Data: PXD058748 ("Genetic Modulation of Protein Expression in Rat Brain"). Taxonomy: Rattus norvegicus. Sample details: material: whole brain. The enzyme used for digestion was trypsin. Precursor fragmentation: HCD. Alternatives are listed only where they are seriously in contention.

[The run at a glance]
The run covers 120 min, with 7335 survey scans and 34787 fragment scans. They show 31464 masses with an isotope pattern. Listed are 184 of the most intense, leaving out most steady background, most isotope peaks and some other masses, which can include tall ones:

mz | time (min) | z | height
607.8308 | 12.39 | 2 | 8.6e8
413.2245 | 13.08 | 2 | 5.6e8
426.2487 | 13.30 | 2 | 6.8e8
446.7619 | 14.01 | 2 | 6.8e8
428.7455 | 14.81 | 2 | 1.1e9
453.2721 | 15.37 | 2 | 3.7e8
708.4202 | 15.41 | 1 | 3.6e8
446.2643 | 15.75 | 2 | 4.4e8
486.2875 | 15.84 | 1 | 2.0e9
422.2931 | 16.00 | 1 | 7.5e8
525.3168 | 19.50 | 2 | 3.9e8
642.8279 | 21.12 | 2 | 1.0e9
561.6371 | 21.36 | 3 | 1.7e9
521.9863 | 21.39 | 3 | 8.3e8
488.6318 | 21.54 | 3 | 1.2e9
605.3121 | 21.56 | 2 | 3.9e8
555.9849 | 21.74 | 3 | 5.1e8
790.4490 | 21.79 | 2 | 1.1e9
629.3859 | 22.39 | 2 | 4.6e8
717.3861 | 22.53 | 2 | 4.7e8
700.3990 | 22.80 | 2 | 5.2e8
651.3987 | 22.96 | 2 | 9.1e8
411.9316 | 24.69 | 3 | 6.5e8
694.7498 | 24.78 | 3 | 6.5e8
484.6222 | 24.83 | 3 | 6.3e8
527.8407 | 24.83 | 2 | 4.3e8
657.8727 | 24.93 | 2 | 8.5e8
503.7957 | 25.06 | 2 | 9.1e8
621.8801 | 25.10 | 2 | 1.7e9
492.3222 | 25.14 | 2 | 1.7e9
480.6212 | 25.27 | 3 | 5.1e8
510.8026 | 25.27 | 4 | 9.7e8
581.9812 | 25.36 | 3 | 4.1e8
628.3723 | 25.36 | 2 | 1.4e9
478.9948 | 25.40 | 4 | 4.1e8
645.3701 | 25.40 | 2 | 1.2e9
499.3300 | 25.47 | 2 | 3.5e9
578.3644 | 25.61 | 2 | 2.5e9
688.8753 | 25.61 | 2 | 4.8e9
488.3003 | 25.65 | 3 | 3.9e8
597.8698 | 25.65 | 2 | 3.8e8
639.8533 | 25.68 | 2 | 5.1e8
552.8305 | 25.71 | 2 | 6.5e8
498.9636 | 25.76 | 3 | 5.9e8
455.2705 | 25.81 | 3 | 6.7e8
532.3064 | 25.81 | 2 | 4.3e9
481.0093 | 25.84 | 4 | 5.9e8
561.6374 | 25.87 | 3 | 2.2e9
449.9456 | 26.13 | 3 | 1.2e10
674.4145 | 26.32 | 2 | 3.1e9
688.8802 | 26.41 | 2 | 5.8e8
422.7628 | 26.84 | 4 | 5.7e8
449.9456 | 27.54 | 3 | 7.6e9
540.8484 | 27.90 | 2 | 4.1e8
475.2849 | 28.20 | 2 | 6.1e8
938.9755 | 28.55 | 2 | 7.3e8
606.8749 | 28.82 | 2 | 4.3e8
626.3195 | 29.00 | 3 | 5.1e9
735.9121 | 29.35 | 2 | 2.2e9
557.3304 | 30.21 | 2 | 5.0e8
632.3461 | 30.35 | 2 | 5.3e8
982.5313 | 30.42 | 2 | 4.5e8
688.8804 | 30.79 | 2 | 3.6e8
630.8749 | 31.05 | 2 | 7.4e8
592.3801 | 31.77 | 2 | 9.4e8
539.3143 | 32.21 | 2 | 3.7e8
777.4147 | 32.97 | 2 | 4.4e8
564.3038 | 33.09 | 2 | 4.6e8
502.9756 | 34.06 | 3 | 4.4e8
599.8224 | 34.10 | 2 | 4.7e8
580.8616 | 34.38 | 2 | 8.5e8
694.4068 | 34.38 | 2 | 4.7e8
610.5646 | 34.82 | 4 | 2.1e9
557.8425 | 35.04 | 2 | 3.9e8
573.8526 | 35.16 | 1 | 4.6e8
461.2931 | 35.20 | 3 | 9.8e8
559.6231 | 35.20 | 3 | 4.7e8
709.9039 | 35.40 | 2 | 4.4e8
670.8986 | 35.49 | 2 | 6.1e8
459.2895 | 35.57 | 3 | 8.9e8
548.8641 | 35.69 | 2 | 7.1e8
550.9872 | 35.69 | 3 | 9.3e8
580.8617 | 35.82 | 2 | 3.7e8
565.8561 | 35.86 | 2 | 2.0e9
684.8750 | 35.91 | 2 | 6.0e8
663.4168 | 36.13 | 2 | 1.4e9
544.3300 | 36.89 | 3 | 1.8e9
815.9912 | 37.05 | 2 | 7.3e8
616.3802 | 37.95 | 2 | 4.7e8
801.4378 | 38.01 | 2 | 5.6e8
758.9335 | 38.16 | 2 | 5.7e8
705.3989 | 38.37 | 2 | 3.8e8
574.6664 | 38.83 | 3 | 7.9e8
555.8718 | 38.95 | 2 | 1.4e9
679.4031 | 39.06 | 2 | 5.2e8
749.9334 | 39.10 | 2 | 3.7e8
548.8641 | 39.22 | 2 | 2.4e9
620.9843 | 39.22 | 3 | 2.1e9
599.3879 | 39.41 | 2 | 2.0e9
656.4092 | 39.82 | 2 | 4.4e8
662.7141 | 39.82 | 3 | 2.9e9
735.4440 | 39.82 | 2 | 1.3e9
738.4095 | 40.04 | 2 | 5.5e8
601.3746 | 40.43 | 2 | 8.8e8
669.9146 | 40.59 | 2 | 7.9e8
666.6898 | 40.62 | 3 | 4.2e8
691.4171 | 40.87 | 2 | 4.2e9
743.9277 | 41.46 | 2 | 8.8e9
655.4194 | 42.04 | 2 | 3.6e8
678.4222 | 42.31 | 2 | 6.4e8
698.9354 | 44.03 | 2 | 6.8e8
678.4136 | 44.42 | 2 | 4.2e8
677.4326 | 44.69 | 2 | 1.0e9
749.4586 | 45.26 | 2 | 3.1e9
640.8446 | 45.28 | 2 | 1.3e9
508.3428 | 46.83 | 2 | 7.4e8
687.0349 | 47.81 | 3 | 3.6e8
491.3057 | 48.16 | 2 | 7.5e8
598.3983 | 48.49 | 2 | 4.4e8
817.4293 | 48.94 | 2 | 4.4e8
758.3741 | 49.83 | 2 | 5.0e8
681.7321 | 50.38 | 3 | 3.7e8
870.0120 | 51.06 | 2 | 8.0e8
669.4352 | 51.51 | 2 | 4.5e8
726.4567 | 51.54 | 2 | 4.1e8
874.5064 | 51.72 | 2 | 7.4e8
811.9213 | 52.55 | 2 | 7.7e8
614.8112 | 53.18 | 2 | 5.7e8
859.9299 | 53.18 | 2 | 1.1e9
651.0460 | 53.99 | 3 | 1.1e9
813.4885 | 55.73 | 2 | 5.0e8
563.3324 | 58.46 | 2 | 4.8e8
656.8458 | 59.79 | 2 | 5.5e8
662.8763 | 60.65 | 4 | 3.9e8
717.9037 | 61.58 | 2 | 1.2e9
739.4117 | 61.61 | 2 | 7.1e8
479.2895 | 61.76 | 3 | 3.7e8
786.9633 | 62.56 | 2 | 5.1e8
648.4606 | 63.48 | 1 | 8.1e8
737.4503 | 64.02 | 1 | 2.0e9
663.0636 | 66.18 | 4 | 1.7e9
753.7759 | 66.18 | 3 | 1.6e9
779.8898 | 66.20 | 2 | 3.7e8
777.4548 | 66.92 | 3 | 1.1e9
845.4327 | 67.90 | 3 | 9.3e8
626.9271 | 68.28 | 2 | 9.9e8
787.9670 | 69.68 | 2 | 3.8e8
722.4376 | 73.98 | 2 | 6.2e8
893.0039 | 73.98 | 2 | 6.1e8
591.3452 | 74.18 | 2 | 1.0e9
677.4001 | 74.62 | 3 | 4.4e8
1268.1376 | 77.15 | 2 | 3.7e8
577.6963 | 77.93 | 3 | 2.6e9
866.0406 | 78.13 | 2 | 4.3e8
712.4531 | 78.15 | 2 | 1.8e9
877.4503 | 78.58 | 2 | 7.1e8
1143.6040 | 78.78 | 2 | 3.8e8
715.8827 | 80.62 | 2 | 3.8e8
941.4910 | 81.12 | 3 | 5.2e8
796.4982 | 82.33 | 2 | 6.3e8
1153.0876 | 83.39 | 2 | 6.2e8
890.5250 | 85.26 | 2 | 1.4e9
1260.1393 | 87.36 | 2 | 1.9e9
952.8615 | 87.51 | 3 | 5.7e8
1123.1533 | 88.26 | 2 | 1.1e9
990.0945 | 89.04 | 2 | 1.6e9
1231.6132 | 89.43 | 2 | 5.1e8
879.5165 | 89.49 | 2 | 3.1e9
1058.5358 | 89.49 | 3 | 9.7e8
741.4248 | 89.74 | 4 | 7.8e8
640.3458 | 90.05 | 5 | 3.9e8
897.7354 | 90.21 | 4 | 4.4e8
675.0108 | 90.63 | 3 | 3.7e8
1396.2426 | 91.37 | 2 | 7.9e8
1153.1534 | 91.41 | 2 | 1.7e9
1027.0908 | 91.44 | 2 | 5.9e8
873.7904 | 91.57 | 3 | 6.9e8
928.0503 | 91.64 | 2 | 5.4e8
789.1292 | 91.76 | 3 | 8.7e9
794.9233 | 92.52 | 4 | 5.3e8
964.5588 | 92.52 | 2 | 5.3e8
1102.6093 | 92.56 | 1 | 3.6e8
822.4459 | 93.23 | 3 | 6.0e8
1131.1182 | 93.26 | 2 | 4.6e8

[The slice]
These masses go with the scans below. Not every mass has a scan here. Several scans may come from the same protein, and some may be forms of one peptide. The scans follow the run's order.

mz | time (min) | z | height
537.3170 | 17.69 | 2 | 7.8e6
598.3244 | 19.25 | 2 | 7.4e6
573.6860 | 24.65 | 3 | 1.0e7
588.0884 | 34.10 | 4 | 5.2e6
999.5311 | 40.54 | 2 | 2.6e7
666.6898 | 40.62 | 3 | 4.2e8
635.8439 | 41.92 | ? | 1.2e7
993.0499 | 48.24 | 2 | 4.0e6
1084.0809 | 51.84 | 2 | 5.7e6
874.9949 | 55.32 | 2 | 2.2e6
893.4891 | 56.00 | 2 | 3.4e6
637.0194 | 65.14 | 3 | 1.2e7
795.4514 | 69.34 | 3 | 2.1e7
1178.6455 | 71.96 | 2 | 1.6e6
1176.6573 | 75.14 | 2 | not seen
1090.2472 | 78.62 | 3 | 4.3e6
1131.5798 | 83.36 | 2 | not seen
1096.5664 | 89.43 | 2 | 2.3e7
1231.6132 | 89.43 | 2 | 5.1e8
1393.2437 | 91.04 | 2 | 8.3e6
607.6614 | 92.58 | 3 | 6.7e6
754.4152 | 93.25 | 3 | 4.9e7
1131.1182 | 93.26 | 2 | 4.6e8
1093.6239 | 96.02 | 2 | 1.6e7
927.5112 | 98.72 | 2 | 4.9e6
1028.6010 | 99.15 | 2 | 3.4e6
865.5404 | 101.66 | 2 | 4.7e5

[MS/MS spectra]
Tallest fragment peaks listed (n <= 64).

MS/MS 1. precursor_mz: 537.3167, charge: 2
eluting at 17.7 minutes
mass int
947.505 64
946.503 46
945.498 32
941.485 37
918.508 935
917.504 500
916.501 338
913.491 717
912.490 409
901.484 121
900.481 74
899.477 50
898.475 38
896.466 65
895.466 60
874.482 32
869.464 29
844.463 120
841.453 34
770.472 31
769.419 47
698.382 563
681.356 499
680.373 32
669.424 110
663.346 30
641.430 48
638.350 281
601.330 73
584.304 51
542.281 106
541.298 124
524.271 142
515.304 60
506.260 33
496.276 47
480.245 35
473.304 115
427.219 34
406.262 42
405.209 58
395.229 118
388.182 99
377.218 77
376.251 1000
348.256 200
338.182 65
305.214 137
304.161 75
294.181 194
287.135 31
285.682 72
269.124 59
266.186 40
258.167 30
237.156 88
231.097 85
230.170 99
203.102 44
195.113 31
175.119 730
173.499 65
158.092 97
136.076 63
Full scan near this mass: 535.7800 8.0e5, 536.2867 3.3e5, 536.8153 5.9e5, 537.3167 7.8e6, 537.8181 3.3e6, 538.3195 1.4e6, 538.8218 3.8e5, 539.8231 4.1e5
Suggested sequence: (+304.21)-APPVTER
Estimated confidence: 0.99
Labelled peaks: 158.092: y1-NH3, 175.119: y1, 287.135: y2-NH3, 294.181: int. PPV, 304.161: y2, 305.214: cleaved tag, 348.256: a1, 376.251: b1, 388.182: y3-NH3, 395.229: int. PPVT, 405.209: y3, 427.219: int. PVTE, 473.304: b2, 524.271: int. PPVTE, 584.304: y5-NH3, 601.330: y5, 641.430: a4, 669.424: b4, 680.373: y6-H2O, 681.356: y6-NH3, 698.382: y6, 770.472: b5

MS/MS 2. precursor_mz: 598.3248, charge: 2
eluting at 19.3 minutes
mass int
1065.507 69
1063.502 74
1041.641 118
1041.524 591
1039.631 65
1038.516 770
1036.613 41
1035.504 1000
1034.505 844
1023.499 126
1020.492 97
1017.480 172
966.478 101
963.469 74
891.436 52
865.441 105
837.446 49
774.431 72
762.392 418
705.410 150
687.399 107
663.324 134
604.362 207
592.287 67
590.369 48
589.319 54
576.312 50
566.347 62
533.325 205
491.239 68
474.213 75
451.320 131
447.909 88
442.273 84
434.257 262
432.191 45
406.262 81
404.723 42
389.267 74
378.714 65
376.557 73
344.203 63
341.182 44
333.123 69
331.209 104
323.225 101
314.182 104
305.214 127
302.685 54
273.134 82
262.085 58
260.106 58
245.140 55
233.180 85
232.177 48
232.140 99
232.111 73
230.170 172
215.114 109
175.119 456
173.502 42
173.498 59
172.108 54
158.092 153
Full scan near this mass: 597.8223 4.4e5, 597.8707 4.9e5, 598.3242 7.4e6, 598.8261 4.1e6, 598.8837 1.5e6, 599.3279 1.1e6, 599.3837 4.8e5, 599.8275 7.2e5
Suggested sequence: (+304.21)-EVATC(+57.02)VGR
Estimated confidence: 0.99
Labelled peaks: 158.092: y1-NH3, 175.119: y1, 215.114: y2-NH3, 232.140: y2, 305.214: cleaved tag, 314.182: y3-NH3, 331.209: y3, 333.123: int. ATC(+57.02), 406.262: a1, 432.191: int. VATC(+57.02), 434.257: b1, 474.213: y4-NH3, 491.239: y4, 533.325: b2, 589.319: parent-H2O 2+, 592.287: y5, 604.362: b3, 663.324: y6, 687.399: b4-H2O, 705.410: b4, 762.392: y7, 837.446: a5, 865.441: b5

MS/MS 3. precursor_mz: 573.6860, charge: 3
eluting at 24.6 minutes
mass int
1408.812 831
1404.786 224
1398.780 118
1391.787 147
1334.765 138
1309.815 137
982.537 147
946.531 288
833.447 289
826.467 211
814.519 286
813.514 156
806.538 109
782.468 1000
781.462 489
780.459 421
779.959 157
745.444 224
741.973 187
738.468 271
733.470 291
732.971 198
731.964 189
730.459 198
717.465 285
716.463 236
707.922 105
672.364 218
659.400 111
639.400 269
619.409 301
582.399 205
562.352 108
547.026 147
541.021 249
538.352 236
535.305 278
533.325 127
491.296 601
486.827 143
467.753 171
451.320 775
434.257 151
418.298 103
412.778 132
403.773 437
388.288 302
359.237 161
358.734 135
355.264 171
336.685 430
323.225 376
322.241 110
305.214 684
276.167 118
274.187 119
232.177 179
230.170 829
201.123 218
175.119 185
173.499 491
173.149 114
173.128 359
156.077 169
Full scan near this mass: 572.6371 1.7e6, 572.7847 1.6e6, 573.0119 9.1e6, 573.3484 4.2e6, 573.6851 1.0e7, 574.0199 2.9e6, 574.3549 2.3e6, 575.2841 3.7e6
Suggested sequence: (+304.21)-K(+304.21)EDVTSK(+304.21)
Estimated confidence: 0.85
Labelled peaks: 305.214: cleaved tag, 451.320: y1, 491.296: b3 2+, 538.352: y2, 639.400: y3, 738.468: y4, 982.537: y6

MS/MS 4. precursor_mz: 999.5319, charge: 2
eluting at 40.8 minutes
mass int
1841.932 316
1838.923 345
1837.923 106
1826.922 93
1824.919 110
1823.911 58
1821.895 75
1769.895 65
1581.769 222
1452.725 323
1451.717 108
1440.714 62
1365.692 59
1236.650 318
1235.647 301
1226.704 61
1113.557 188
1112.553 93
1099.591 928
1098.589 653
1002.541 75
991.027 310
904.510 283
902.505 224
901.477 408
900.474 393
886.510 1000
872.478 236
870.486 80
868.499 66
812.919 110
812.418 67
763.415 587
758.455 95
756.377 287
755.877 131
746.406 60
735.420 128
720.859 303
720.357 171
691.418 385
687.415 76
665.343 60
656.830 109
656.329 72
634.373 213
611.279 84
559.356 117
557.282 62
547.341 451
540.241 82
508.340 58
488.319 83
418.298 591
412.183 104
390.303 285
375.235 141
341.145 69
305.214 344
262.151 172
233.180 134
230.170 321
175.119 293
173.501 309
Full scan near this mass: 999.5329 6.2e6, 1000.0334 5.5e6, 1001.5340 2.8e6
Suggested sequence: (+304.21)-LESEHPDQAQAILSR
Estimated confidence: 0.99
Labelled peaks: 175.119: y1, 262.151: y2, 305.214: cleaved tag, 341.145: int. PDQ, 375.235: y3, 390.303: a1, 412.183: int. PDQA, 418.298: b1, 488.319: y4, 540.241: int. PDQAQ, 547.341: b2, 559.356: y5, 611.279: int. PDQAQA, 634.373: b3, 656.329: b9 2+, 656.830: b9 2+ iso1, 687.415: y6, 720.357: b10 2+, 735.420: a4, 755.877: b11 2+, 758.455: y7, 763.415: b4, 812.418: b12 2+, 812.919: b12 2+ iso1, 868.499: y8-H2O, 872.478: a5, 886.510: y8, 900.474: b5, 901.477: b5 iso1, 991.027: parent-NH3 2+, 1098.589: y10, 1112.553: b7, 1235.647: y11, 1236.650: y11 iso1, 1451.717: y13

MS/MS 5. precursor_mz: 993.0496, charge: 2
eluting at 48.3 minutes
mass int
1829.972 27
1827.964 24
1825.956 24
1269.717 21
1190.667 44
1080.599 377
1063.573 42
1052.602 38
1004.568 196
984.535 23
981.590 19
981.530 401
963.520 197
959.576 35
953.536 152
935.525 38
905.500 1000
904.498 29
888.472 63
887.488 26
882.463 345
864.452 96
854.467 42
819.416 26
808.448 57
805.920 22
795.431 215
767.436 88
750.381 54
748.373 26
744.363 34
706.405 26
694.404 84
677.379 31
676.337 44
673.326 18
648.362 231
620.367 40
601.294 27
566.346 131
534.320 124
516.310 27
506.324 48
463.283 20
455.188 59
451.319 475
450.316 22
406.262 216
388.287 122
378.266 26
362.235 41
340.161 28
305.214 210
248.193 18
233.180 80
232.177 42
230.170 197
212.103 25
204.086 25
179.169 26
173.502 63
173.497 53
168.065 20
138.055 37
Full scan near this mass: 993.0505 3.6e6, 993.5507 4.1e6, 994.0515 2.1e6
Suggested sequence: (+304.21)-TQNFSVVPNQDK(+304.21)
Estimated confidence: 0.99
Labelled peaks: 212.103: int. PN, 305.214: cleaved tag, 340.161: int. PNQ, 378.266: a1, 406.262: b1, 451.319: y1, 455.188: int. PNQD, 506.324: a2, 516.310: b2-H2O, 534.320: b2, 566.346: y2, 620.367: a3, 648.362: b3, 677.379: y3-NH3, 694.404: y3, 767.436: a4, 795.431: b4, 808.448: y4, 854.467: a5, 864.452: b5-H2O, 882.463: b5, 887.488: y5-H2O, 888.472: y5-NH3, 905.500: y5, 953.536: a6, 963.520: b6-H2O, 981.530: b6, 984.535: parent-NH3 2+, 1004.568: y6, 1052.602: a7, 1063.573: b7-NH3, 1080.599: b7, 1190.667: y8

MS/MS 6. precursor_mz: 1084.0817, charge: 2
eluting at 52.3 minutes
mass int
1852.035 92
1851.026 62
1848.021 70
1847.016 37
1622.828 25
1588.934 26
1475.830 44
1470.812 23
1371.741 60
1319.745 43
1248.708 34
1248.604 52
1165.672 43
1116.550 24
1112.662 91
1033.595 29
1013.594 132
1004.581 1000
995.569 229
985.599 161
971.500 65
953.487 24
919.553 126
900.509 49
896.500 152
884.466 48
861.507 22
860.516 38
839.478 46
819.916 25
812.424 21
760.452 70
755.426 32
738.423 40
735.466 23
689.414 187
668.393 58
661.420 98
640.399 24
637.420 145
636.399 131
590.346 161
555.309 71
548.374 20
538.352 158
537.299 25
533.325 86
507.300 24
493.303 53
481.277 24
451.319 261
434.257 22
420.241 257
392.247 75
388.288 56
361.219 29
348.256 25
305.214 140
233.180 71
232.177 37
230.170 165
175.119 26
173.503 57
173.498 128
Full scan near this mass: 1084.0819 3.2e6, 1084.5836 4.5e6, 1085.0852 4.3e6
Suggested sequence: (+304.21)-SYLSESYNPSVGQK(+304.21)
Estimated confidence: 0.99
Labelled peaks: 305.214: cleaved tag, 392.247: b1, 451.319: y1, 537.299: b2-H2O, 555.309: b2, 636.399: y3, 640.399: a3, 668.393: b3, 735.466: y4, 755.426: b4, 884.466: b5, 919.553: y6, 953.487: b6-H2O, 971.500: b6, 1033.595: y7, 1116.550: b7-H2O, 1248.604: b8

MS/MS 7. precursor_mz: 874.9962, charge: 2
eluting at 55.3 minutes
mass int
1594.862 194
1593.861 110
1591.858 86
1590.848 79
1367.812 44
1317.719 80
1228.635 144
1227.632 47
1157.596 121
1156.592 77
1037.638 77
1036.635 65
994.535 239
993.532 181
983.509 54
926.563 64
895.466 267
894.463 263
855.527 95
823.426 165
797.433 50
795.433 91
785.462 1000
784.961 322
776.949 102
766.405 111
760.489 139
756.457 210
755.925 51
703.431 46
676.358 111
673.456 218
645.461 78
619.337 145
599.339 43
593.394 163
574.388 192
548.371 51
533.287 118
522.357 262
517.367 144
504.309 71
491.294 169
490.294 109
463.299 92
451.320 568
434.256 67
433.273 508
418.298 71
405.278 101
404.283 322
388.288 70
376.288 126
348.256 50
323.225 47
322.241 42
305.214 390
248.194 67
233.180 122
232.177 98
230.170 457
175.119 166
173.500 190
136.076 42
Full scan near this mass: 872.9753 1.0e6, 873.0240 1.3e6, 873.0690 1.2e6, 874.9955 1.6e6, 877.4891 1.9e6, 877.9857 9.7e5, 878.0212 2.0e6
Suggested sequence: (+304.21)-QGEGFAVYAAK(+304.21)
Estimated confidence: 0.99
Labelled peaks: 136.076: Imm-Y, 305.214: cleaved tag, 405.278: a1, 433.273: b1, 451.320: y1, 490.294: b2, 522.357: y2, 593.394: y3, 619.337: b3, 676.358: b4, 756.457: y4, 795.433: a5, 823.426: b5, 855.527: y5, 894.463: b6, 895.466: b6 iso1, 926.563: y6, 993.532: b7, 1156.592: b8, 1227.632: b9

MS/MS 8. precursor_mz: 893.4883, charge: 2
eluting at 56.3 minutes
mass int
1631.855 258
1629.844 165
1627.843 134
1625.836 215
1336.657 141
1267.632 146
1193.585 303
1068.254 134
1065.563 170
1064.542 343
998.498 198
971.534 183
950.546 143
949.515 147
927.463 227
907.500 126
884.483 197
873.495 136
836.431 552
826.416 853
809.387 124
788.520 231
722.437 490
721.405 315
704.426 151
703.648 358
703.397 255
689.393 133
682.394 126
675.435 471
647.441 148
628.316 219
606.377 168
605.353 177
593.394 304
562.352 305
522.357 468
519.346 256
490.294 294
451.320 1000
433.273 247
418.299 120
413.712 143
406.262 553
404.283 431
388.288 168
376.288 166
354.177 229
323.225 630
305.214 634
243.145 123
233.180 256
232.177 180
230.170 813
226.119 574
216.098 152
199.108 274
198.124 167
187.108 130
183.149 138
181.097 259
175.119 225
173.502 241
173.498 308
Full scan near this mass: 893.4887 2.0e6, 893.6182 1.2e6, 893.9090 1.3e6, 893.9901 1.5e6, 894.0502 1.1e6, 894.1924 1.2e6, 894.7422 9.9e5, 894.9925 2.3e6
Suggested sequence: (+304.21)-TLSDDLDEAAK(+304.21)
Estimated confidence: 0.99
Labelled peaks: 305.214: cleaved tag, 406.262: b1, 451.320: y1, 519.346: b2, 522.357: y2, 593.394: y3, 606.377: b3, 703.397: b4-H2O, 704.426: y4-H2O, 721.405: b4, 722.437: y4, 836.431: b5, 884.483: parent-H2O 2+, 949.515: b6, 950.546: y6, 1064.542: b7, 1193.585: b8, 1267.632: y9

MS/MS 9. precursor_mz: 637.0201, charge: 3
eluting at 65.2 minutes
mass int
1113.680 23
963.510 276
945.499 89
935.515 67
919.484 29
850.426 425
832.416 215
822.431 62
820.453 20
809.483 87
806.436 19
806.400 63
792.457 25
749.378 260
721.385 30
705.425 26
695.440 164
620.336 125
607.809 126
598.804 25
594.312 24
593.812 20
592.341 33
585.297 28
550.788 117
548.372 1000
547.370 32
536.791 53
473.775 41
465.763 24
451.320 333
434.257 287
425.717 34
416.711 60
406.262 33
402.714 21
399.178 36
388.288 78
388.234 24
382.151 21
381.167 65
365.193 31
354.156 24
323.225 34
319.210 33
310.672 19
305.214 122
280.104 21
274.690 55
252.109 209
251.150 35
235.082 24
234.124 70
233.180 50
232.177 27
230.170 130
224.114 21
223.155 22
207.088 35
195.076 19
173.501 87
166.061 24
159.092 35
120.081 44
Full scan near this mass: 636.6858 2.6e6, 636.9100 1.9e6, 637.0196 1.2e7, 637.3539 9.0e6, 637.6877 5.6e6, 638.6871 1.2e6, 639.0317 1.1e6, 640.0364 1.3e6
Suggested sequence: (+304.21)-EWETLHNFPK(+304.21)
Estimated confidence: 0.99
Labelled peaks: 120.081: Imm-F, 159.092: Imm-W, 223.155: int. LH-CO, 224.114: int. HN-CO, 251.150: int. LH, 252.109: int. HN, 274.690: y2 2+, 305.214: cleaved tag, 365.193: int. LHN, 399.178: int. HNF, 406.262: a1, 434.257: b1, 451.320: y1, 473.775: y5 2+, 548.372: y2, 550.788: b6 2+, 592.341: a2, 598.804: b7-H2O 2+, 607.809: b7 2+, 620.336: b2, 695.440: y3, 721.385: a3, 749.378: b3, 792.457: y4-NH3, 809.483: y4, 822.431: a4, 832.416: b4-H2O, 850.426: b4, 935.515: a5, 945.499: b5-H2O, 963.510: b5

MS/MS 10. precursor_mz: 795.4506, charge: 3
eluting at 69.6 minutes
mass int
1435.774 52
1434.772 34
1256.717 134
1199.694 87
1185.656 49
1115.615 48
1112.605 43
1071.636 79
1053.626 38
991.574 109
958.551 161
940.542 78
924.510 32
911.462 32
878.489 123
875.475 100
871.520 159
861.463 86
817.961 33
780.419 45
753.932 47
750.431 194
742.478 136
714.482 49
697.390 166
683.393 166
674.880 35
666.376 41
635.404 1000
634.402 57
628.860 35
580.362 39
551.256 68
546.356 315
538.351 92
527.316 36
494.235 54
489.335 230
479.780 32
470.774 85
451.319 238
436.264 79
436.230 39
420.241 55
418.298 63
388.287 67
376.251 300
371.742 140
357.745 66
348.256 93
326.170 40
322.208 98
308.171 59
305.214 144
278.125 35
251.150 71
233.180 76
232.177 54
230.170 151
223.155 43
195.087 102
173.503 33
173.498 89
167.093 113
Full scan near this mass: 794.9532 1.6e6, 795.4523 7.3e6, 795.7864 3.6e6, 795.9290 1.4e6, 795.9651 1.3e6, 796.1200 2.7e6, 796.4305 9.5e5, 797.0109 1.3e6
Suggested sequence: (+304.21)-ALGPVESLQGHLQDPSK(+304.21)
Estimated confidence: 0.99
Labelled peaks: 167.093: int. GH-CO, 195.087: int. GH, 223.155: int. HL-CO, 251.150: int. HL, 305.214: cleaved tag, 308.171: int. GHL, 326.170: int. PVE, 348.256: a1, 376.251: b1, 436.230: int. LQGH, 451.319: y1, 489.335: b2, 494.235: int. HLQD, 538.351: y2, 546.356: b3, 635.404: y3, 697.390: b11 2+, 714.482: a5, 742.478: b5, 750.431: y4, 753.932: b12 2+, 817.961: b13 2+, 861.463: y5-NH3, 871.520: b6, 875.475: b14 2+, 878.489: y5, 940.542: b7-H2O, 958.551: b7, 991.574: y6, 1053.626: b8-H2O, 1071.636: b8, 1185.656: y8, 1199.694: b9, 1256.717: b10

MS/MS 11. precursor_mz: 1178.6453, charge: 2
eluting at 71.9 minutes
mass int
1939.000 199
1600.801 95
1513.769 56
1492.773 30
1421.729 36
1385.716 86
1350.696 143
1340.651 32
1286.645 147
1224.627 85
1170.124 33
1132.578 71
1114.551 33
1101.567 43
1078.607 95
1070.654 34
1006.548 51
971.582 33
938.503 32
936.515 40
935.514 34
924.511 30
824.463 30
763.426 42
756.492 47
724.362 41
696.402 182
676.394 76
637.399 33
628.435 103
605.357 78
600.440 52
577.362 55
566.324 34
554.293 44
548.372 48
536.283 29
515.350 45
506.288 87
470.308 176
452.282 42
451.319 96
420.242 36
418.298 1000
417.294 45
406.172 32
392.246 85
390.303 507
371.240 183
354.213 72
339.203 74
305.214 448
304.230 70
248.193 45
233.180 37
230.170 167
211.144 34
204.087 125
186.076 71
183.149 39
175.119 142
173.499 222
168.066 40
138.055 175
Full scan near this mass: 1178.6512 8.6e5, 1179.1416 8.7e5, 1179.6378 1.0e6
Suggested sequence: (+304.21)-LPLQSQVGQYNQPEVPVR
Estimated confidence: 0.99
Labelled peaks: 175.119: y1, 183.149: int. PL-CO, 211.144: int. PL, 305.214: cleaved tag, 339.203: int. PLQ, 354.213: y3-NH3, 371.240: y3, 390.303: a1, 406.172: int. QYN, 418.298: b1, 470.308: y4, 515.350: b2, 554.293: int. PLQSQ, 600.440: a3, 628.435: b3, 696.402: y6, 756.492: b4, 824.463: y7, 938.503: y8, 971.582: b6, 1070.654: b7, 1101.567: y9, 1286.645: y11, 1385.716: y12, 1513.769: y13, 1600.801: y14, 1939.000: y17

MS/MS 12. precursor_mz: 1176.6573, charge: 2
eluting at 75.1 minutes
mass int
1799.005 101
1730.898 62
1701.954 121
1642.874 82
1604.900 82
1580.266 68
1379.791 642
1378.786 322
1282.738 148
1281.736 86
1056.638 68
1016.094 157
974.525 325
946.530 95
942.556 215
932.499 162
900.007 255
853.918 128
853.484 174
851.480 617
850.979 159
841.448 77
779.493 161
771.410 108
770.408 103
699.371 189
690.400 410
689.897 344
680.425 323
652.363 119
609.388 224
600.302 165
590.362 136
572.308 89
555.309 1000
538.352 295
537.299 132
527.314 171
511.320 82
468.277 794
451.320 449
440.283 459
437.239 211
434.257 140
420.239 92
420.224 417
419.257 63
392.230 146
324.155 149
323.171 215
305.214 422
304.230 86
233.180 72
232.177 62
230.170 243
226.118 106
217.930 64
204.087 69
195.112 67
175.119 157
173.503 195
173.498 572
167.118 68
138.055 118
Suggested sequence: (+304.21)-YSPPPQPPELYVAASK(+304.21)
Estimated confidence: 0.99
Labelled peaks: 167.118: int. PP-CO, 195.112: int. PP, 226.118: int. PQ, 305.214: cleaved tag, 323.171: int. PPQ, 324.155: int. PPE, 420.224: int. PPPQ, 437.239: int. PPEL, 440.283: a1, 451.320: y1, 468.277: b1, 527.314: a2, 537.299: b2-H2O, 538.352: y2, 555.309: b2, 600.302: int. PPELY, 609.388: y3, 652.363: b3, 680.425: y4, 689.897: y10 2+, 690.400: y10 2+ iso1, 699.371: int. PPELYV, 779.493: y5, 850.979: y13 2+, 942.556: y6, 946.530: a6, 974.525: b6, 1281.736: y9, 1378.786: y10

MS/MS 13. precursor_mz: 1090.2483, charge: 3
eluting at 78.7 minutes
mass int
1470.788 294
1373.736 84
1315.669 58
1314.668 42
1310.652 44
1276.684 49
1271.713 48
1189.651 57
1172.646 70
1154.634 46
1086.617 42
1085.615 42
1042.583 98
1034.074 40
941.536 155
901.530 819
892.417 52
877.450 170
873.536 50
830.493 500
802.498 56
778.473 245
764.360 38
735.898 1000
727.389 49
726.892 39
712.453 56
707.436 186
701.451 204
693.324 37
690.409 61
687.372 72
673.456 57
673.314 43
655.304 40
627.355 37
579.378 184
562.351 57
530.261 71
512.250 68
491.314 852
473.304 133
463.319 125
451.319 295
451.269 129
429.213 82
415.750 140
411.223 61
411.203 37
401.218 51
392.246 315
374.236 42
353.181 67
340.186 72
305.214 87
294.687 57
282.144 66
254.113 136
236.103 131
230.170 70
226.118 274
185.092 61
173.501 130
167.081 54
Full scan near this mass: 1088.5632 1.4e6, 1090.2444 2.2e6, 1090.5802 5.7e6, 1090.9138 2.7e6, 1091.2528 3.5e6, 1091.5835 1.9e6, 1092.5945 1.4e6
Suggested sequence: (+304.21)-SVPLEAPSSVGTGSPQPPSFTYAQQK(+304.21)
Estimated confidence: 0.99
Labelled peaks: 167.081: int. PS-H2O, 185.092: int. PS, 226.118: int. PQ, 282.144: int. PPS, 305.214: cleaved tag, 340.186: int. PLE, 392.246: b1, 411.223: int. PLEA, 429.213: int. PPSF, 451.319: y1, 463.319: a2, 473.304: b2-H2O, 491.314: b2, 530.261: int. PPSFT, 562.351: y2-NH3, 579.378: y2, 673.456: a4, 687.372: y9 2+, 690.409: y3-NH3, 693.324: int. PPSFTY, 701.451: b4, 707.436: y3, 726.892: y10-H2O 2+, 727.389: y10-NH3 2+, 735.898: y10 2+, 778.473: y4, 802.498: a5, 830.493: b5, 873.536: a6, 901.530: b6, 941.536: y5, 1042.583: y6, 1085.615: b8, 1086.617: b8 iso1, 1154.634: b9-H2O, 1172.646: b9, 1189.651: y7, 1271.713: b10, 1276.684: y8, 1373.736: y9, 1470.788: y10

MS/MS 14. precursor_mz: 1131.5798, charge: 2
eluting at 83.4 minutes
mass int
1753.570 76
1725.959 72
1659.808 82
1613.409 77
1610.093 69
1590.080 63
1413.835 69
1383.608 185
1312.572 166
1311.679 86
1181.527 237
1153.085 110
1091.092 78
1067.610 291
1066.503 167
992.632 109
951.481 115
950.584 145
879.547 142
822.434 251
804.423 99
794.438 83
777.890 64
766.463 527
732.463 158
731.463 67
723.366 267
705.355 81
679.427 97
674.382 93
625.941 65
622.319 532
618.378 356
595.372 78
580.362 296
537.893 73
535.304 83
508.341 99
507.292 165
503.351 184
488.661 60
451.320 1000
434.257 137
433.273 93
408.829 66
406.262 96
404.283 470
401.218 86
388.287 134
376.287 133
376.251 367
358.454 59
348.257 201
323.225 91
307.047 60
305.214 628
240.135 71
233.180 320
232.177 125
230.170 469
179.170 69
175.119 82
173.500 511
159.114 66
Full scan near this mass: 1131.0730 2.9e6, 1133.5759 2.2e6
Suggested sequence: (+304.21)-AMDTVEDDMAISVEK(+304.21)
Estimated confidence: 0.99
Labelled peaks: 305.214: cleaved tag, 348.257: a1, 376.251: b1, 451.320: y1, 507.292: b2, 580.362: y2, 622.319: b3, 679.427: y3, 705.355: b4-H2O, 723.366: b4, 766.463: y4, 794.438: a5, 804.423: b5-H2O, 822.434: b5, 879.547: y5, 950.584: y6, 951.481: b6, 1066.503: b7, 1181.527: b8, 1311.679: y9, 1312.572: b9, 1383.608: b10

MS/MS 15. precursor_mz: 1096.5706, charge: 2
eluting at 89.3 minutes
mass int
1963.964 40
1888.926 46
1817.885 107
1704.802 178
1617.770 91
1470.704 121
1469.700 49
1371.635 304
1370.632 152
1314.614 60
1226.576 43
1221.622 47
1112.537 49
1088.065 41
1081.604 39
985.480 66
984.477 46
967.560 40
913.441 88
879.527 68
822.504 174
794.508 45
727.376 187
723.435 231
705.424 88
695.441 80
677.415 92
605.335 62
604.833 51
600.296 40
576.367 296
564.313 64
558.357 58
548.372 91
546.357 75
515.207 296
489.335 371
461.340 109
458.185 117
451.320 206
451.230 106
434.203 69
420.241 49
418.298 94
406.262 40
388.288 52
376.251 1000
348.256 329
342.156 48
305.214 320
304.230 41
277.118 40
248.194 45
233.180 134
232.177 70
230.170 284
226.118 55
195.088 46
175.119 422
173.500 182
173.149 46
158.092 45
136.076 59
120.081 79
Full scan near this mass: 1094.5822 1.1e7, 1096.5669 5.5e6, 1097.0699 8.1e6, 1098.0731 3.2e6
Suggested sequence: (+304.21)-AISFVGSNQAGEYIFER
Estimated confidence: 0.99
Labelled peaks: 120.081: Imm-F, 136.076: Imm-Y, 158.092: y1-NH3, 175.119: y1, 277.118: int. FE, 305.214: cleaved tag, 348.256: a1, 376.251: b1, 434.203: y3-NH3, 451.230: y3, 461.340: a2, 489.335: b2, 548.372: a3, 558.357: b3-H2O, 564.313: y4, 576.367: b3, 695.441: a4, 705.424: b4-H2O, 723.435: b4, 727.376: y5, 794.508: a5, 822.504: b5, 879.527: b6, 913.441: y7, 984.477: y8, 1112.537: y9, 1226.576: y10, 1370.632: y12, 1469.700: y13

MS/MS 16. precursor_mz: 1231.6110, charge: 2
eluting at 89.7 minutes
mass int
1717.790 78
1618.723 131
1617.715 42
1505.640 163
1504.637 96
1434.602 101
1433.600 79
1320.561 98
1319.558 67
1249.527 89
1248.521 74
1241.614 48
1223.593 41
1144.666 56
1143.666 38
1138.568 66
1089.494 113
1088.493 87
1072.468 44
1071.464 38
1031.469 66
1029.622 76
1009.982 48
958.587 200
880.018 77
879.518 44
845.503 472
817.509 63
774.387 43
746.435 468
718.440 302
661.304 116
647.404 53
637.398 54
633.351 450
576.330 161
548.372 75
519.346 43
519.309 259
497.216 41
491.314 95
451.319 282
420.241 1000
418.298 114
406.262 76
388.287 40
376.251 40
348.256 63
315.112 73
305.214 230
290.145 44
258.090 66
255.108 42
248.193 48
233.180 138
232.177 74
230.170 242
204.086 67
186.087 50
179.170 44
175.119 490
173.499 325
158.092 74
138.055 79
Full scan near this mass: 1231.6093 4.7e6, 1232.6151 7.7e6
Suggested sequence: (+304.21)-DVGGIVLANAC(+57.02)GPC(+57.02)IGQWDR
Estimated confidence: 0.99
Labelled peaks: 158.092: y1-NH3, 175.119: y1, 186.087: int. AN, 258.090: int. PC(+57.02), 290.145: y2, 305.214: cleaved tag, 315.112: int. C(+57.02)GP, 420.241: b1, 491.314: a2, 519.309: b2, 576.330: b3, 633.351: b4, 661.304: y5, 718.440: a5, 746.435: b5, 774.387: y6, 817.509: a6, 845.503: b6, 958.587: b7, 1029.622: b8, 1031.469: y8, 1071.464: y9-NH3, 1072.468: y9-NH3 iso1, 1088.493: y9, 1089.494: y9 iso1, 1143.666: b9, 1248.521: y10, 1249.527: y10 iso1, 1319.558: y11, 1320.561: y11 iso1, 1433.600: y12, 1434.602: y12 iso1, 1504.637: y13, 1505.640: y13 iso1, 1617.715: y14

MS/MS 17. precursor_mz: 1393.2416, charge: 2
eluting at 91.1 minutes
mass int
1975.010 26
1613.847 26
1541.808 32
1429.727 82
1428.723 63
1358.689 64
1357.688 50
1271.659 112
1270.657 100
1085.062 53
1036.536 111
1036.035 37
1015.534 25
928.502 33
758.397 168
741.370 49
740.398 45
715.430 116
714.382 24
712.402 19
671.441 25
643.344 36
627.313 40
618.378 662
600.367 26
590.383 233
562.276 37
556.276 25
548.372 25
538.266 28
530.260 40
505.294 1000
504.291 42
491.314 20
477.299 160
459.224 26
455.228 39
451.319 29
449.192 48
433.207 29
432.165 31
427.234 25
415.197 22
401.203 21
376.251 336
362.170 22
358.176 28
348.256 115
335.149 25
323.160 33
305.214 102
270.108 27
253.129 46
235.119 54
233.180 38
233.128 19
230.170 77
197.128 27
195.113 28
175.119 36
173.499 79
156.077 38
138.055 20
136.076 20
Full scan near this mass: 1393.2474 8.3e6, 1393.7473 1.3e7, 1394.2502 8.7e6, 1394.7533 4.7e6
Suggested sequence: (+304.21)-AELPPPYTAIASPGTSGIPVINC(+57.02)R
Estimated confidence: 0.99
Labelled peaks: 136.076: Imm-Y, 175.119: y1, 195.113: int. PP, 197.128: int. PV, 305.214: cleaved tag, 335.149: y2, 348.256: a1, 358.176: int. PPY, 362.170: int. PYT, 376.251: b1, 432.165: y3-NH3, 433.207: int. PYTA, 449.192: y3, 455.228: int. PPPY, 459.224: int. PPYT, 477.299: a2, 505.294: b2, 530.260: int. PPYTA, 556.276: int. PPPYT, 562.276: y4, 590.383: a3, 600.367: b3-H2O, 618.378: b3, 627.313: y12-NH3 2+, 643.344: int. PPYTAI, 715.430: b4, 741.370: y6-NH3, 758.397: y6, 928.502: y8, 1015.534: y9, 1036.035: y20 2+, 1270.657: y12, 1271.659: y12 iso1, 1357.688: y13, 1358.689: y13 iso1, 1428.723: y14, 1429.727: y14 iso1, 1541.808: y15

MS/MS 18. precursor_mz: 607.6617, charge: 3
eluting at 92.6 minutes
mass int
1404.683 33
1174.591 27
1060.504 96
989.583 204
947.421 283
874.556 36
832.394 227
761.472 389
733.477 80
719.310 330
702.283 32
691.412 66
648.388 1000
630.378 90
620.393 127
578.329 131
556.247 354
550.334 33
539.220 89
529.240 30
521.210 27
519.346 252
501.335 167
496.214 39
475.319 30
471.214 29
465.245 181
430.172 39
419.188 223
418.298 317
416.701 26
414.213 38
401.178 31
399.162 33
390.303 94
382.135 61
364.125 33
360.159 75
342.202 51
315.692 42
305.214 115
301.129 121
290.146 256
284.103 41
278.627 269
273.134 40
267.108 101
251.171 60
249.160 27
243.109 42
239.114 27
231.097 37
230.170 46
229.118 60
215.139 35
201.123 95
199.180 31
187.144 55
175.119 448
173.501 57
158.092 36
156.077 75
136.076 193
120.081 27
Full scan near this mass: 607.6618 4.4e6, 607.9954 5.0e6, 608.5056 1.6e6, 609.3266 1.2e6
Suggested sequence: (+304.21)-LTELLDLYHEDR
Estimated confidence: 0.99
Labelled peaks: 136.076: Imm-Y, 158.092: y1-NH3, 175.119: y1, 201.123: int. LD-CO, 229.118: int. LD, 231.097: int. TE, 239.114: int. HE-CO, 267.108: int. HE, 273.134: int. YH-CO, 278.627: y4 2+, 290.146: y2, 301.129: int. YH, 305.214: cleaved tag, 342.202: int. LLD, 360.159: y5 2+, 364.125: int. HED-H2O, 382.135: int. HED, 390.303: a1, 401.178: y3-H2O, 414.213: int. LYH, 416.701: y6 2+, 418.298: b1, 419.188: y3, 430.172: int. YHE, 501.335: b2-H2O, 519.346: b2, 529.240: int. DLYH, 539.220: y4-NH3, 556.247: y4, 620.393: a3, 630.378: b3-H2O, 648.388: b3, 702.283: y5-NH3, 719.310: y5, 733.477: a4, 761.472: b4, 832.394: y6, 874.556: b5, 947.421: y7, 989.583: b6, 1060.504: y8

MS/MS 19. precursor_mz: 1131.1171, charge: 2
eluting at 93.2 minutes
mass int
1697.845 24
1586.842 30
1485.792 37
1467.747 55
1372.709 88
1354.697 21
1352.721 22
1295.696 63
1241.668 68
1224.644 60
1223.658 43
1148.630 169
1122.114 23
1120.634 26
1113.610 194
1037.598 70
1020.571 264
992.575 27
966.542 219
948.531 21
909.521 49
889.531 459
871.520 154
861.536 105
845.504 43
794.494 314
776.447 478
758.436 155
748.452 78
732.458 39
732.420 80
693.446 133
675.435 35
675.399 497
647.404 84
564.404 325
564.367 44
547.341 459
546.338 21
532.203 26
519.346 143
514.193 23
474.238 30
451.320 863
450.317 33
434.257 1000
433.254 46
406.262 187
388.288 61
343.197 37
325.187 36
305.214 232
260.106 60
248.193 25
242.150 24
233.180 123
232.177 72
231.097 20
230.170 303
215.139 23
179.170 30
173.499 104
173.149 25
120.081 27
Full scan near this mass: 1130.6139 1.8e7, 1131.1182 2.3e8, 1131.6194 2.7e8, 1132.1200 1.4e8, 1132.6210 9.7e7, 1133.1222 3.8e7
Suggested sequence: (+304.21)-EIQTLMQFGDTEIK(+304.21)
Estimated confidence: 0.99
Labelled peaks: 120.081: Imm-F, 215.139: int. TL, 231.097: int. TE, 242.150: int. IQ, 260.106: int. MQ, 305.214: cleaved tag, 325.187: int. IQT-H2O, 343.197: int. IQT, 406.262: a1, 434.257: b1, 451.320: y1, 474.238: int. QTLM, 519.346: a2, 547.341: b2, 564.404: y2, 647.404: a3, 675.399: b3, 675.435: y3-H2O, 693.446: y3, 748.452: a4, 758.436: b4-H2O, 776.447: b4, 794.494: y4, 861.536: a5, 871.520: b5-H2O, 889.531: b5, 909.521: y5, 948.531: y6-H2O, 966.542: y6, 992.575: a6, 1020.571: b6, 1113.610: y7, 1120.634: a7, 1122.114: parent-H2O 2+, 1148.630: b7, 1223.658: y8-H2O, 1224.644: y8-NH3, 1241.668: y8, 1295.696: b8, 1352.721: b9, 1354.697: y9-H2O, 1372.709: y9, 1467.747: b10, 1485.792: y10, 1586.842: y11, 1697.845: b12

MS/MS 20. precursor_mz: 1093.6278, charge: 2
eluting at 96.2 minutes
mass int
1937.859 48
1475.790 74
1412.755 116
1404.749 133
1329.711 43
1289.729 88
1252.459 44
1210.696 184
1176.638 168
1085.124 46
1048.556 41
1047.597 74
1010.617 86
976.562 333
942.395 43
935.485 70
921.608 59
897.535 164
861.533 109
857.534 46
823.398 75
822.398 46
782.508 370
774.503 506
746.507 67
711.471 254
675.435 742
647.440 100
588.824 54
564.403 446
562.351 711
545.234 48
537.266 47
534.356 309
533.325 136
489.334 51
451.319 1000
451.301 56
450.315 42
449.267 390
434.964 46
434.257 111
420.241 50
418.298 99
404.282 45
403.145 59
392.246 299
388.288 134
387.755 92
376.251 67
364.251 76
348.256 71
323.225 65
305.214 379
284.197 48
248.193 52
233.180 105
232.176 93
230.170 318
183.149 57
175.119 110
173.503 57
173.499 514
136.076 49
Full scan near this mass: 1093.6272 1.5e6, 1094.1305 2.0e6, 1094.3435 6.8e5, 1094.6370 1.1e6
Suggested sequence: (+304.21)-SGILVSDAELDAFLK(+304.21)
Estimated confidence: 0.99
Labelled peaks: 284.197: int. GIL, 305.214: cleaved tag, 364.251: a1, 392.246: b1, 403.145: int. SDAE, 449.267: b2, 451.319: y1, 534.356: a3, 562.351: b3, 564.403: y2, 647.440: a4, 675.435: b4, 711.471: y3, 746.507: a5, 774.503: b5, 782.508: y4, 861.533: b6, 897.535: y5, 976.562: b7, 1010.617: y6, 1047.597: b8, 1085.124: parent-NH3 2+, 1176.638: b9, 1210.696: y8, 1289.729: b10, 1404.749: b11, 1412.755: y10, 1475.790: b12

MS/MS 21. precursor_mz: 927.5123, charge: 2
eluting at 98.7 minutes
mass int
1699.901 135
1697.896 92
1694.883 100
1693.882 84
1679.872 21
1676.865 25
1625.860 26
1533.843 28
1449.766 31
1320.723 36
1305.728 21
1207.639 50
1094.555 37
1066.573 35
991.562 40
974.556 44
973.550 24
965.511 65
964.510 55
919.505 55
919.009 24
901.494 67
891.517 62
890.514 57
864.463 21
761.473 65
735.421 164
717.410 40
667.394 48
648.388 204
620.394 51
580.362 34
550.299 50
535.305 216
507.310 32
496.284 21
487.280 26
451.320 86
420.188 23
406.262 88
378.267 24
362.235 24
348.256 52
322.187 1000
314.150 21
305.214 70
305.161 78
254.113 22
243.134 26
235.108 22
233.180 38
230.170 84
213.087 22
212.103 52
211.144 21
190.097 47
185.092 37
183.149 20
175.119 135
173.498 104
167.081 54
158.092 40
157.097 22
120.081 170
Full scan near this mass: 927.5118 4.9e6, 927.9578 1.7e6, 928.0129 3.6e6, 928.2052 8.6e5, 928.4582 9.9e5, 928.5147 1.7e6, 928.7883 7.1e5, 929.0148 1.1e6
Suggested sequence: (+304.21)-TELLETLAEIDFR
Estimated confidence: 0.99
Labelled peaks: 120.081: Imm-F, 158.092: y1-NH3, 175.119: y1, 243.134: int. EL, 305.161: y2-NH3, 305.214: cleaved tag, 322.187: y2, 378.267: a1, 406.262: b1, 420.188: y3-NH3, 507.310: a2, 535.305: b2, 550.299: y4, 620.394: a3, 648.388: b3, 761.473: b4, 890.514: b5, 891.517: b5 iso1, 964.510: y8, 965.511: y8 iso1, 973.550: b6-H2O, 991.562: b6

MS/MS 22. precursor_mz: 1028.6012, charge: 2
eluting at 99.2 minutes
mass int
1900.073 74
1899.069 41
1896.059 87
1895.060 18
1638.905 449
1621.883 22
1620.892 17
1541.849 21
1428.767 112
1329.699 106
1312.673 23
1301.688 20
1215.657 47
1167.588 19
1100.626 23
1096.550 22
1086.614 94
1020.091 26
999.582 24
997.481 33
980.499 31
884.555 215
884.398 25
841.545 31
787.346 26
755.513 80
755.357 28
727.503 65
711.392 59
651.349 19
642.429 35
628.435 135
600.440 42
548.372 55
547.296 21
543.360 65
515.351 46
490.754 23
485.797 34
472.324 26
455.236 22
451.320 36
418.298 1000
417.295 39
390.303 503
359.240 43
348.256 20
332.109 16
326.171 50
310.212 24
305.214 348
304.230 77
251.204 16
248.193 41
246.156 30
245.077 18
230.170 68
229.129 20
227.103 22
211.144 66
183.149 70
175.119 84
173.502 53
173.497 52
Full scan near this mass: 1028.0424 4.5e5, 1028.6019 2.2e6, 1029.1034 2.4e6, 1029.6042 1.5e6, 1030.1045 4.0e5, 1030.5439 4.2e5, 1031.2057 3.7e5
Suggested sequence: (+304.21)-LPIVNESDELVAIIAR
Estimated confidence: 0.99
Labelled peaks: 175.119: y1, 183.149: int. PI-CO, 211.144: int. PI, 229.129: y2-NH3, 245.077: int. DE, 246.156: y2, 305.214: cleaved tag, 310.212: int. PIV, 332.109: int. ESD, 359.240: y3, 390.303: a1, 418.298: b1, 472.324: y4, 515.351: b2, 543.360: y5, 600.440: a3, 628.435: b3, 642.429: y6, 727.503: b4, 755.513: y7, 841.545: b5, 884.555: y8, 999.582: y9, 1020.091: parent-NH3 2+, 1086.614: y10, 1215.657: y11, 1301.688: b9, 1312.673: y12-NH3, 1329.699: y12, 1428.767: y13, 1541.849: y14, 1620.892: y15-H2O, 1621.883: y15-NH3, 1638.905: y15

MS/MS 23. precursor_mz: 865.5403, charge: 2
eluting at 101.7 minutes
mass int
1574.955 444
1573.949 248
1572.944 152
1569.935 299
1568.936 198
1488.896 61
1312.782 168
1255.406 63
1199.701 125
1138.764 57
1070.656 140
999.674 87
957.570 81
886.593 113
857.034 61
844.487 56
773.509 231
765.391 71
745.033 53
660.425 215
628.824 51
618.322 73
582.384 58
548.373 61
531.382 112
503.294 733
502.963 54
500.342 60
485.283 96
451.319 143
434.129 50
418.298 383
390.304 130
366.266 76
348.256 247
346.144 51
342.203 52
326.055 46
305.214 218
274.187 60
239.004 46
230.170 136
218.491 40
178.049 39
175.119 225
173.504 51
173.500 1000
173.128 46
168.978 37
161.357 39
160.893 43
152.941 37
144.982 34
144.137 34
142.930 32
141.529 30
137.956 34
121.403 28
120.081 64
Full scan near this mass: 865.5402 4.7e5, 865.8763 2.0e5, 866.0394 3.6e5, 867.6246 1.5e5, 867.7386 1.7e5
Suggested sequence: (+304.21)-LLELILLDQTVR
Estimated confidence: 0.99
Labelled peaks: 175.119: y1, 274.187: y2, 305.214: cleaved tag, 342.203: int. LLD, 390.304: a1, 418.298: b1, 485.283: y4-H2O, 503.294: y4, 531.382: b2, 618.322: y5, 660.425: b3, 773.509: b4, 844.487: y7, 857.034: parent-NH3 2+, 886.593: b5, 957.570: y8, 999.674: b6, 1070.656: y9, 1199.701: y10, 1312.782: y11

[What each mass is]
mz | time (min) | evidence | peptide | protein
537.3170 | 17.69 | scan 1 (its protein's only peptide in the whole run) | (+304.21)-APPVTER | Stxbp3 (rests on one peptide)
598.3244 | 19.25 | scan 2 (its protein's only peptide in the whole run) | (+304.21)-EVATC(+57.02)VGR | Mcam (rests on one peptide)
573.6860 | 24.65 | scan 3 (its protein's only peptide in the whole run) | (+304.21)-K(+304.21)EDVTSK(+304.21) | Anln (rests on one peptide)
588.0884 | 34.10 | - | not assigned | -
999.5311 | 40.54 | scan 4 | (+304.21)-LESEHPDQAQAILSR | Sptbn1
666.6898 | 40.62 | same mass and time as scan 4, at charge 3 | (+304.21)-LESEHPDQAQAILSR | Sptbn1
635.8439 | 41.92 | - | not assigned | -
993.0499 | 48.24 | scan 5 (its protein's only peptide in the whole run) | (+304.21)-TQNFSVVPNQDK(+304.21) | Ttbk2 (rests on one peptide)
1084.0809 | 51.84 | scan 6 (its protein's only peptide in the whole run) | (+304.21)-SYLSESYNPSVGQK(+304.21) | Mdm1 (rests on one peptide)
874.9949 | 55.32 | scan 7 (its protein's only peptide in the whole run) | (+304.21)-QGEGFAVYAAK(+304.21) | Dmwd (rests on one peptide)
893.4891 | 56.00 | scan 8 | (+304.21)-TLSDDLDEAAK(+304.21) | Nat10
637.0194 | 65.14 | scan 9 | (+304.21)-EWETLHNFPK(+304.21) | Kcnma1
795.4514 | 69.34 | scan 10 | (+304.21)-ALGPVESLQGHLQDPSK(+304.21) | Llgl1
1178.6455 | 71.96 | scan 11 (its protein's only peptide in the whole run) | (+304.21)-LPLQSQVGQYNQPEVPVR | Tcf20 (rests on one peptide)
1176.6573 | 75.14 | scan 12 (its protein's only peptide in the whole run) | (+304.21)-YSPPPQPPELYVAASK(+304.21) | Naa35 (rests on one peptide)
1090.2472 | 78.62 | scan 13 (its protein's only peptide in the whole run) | (+304.21)-SVPLEAPSSVGTGSPQPPSFTYAQQK(+304.21) | Zyx (rests on one peptide)
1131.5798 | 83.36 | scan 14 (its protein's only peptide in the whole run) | (+304.21)-AMDTVEDDMAISVEK(+304.21) | Fdft1 (rests on one peptide)
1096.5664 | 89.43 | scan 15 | (+304.21)-AISFVGSNQAGEYIFER | Aldh6a1
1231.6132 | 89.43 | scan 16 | (+304.21)-DVGGIVLANAC(+57.02)GPC(+57.02)IGQWDR | Aco2
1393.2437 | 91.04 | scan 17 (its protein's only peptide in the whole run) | (+304.21)-AELPPPYTAIASPGTSGIPVINC(+57.02)R | Pip4p2 (rests on one peptide)
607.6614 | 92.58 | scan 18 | (+304.21)-LTELLDLYHEDR | Virma
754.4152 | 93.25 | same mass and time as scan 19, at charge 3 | (+304.21)-EIQTLMQFGDTEIK(+304.21) | Hspa12a
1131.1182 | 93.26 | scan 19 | (+304.21)-EIQTLMQFGDTEIK(+304.21) | Hspa12a
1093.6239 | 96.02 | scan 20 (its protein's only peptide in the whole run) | (+304.21)-SGILVSDAELDAFLK(+304.21) | Zfyve16 (rests on one peptide)
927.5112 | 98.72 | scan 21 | (+304.21)-TELLETLAEIDFR | Htt
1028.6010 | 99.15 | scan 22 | (+304.21)-LPIVNESDELVAIIAR | Impdh2
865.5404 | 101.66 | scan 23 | (+304.21)-LLELILLDQTVR | Virma

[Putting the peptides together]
- Scans 18 and 23: 2 peptides of Vir like m6A methyltransferase associated (Virma, D3ZKC9). These scans cover residues 511-522 and 660-671 of its 1931 residues.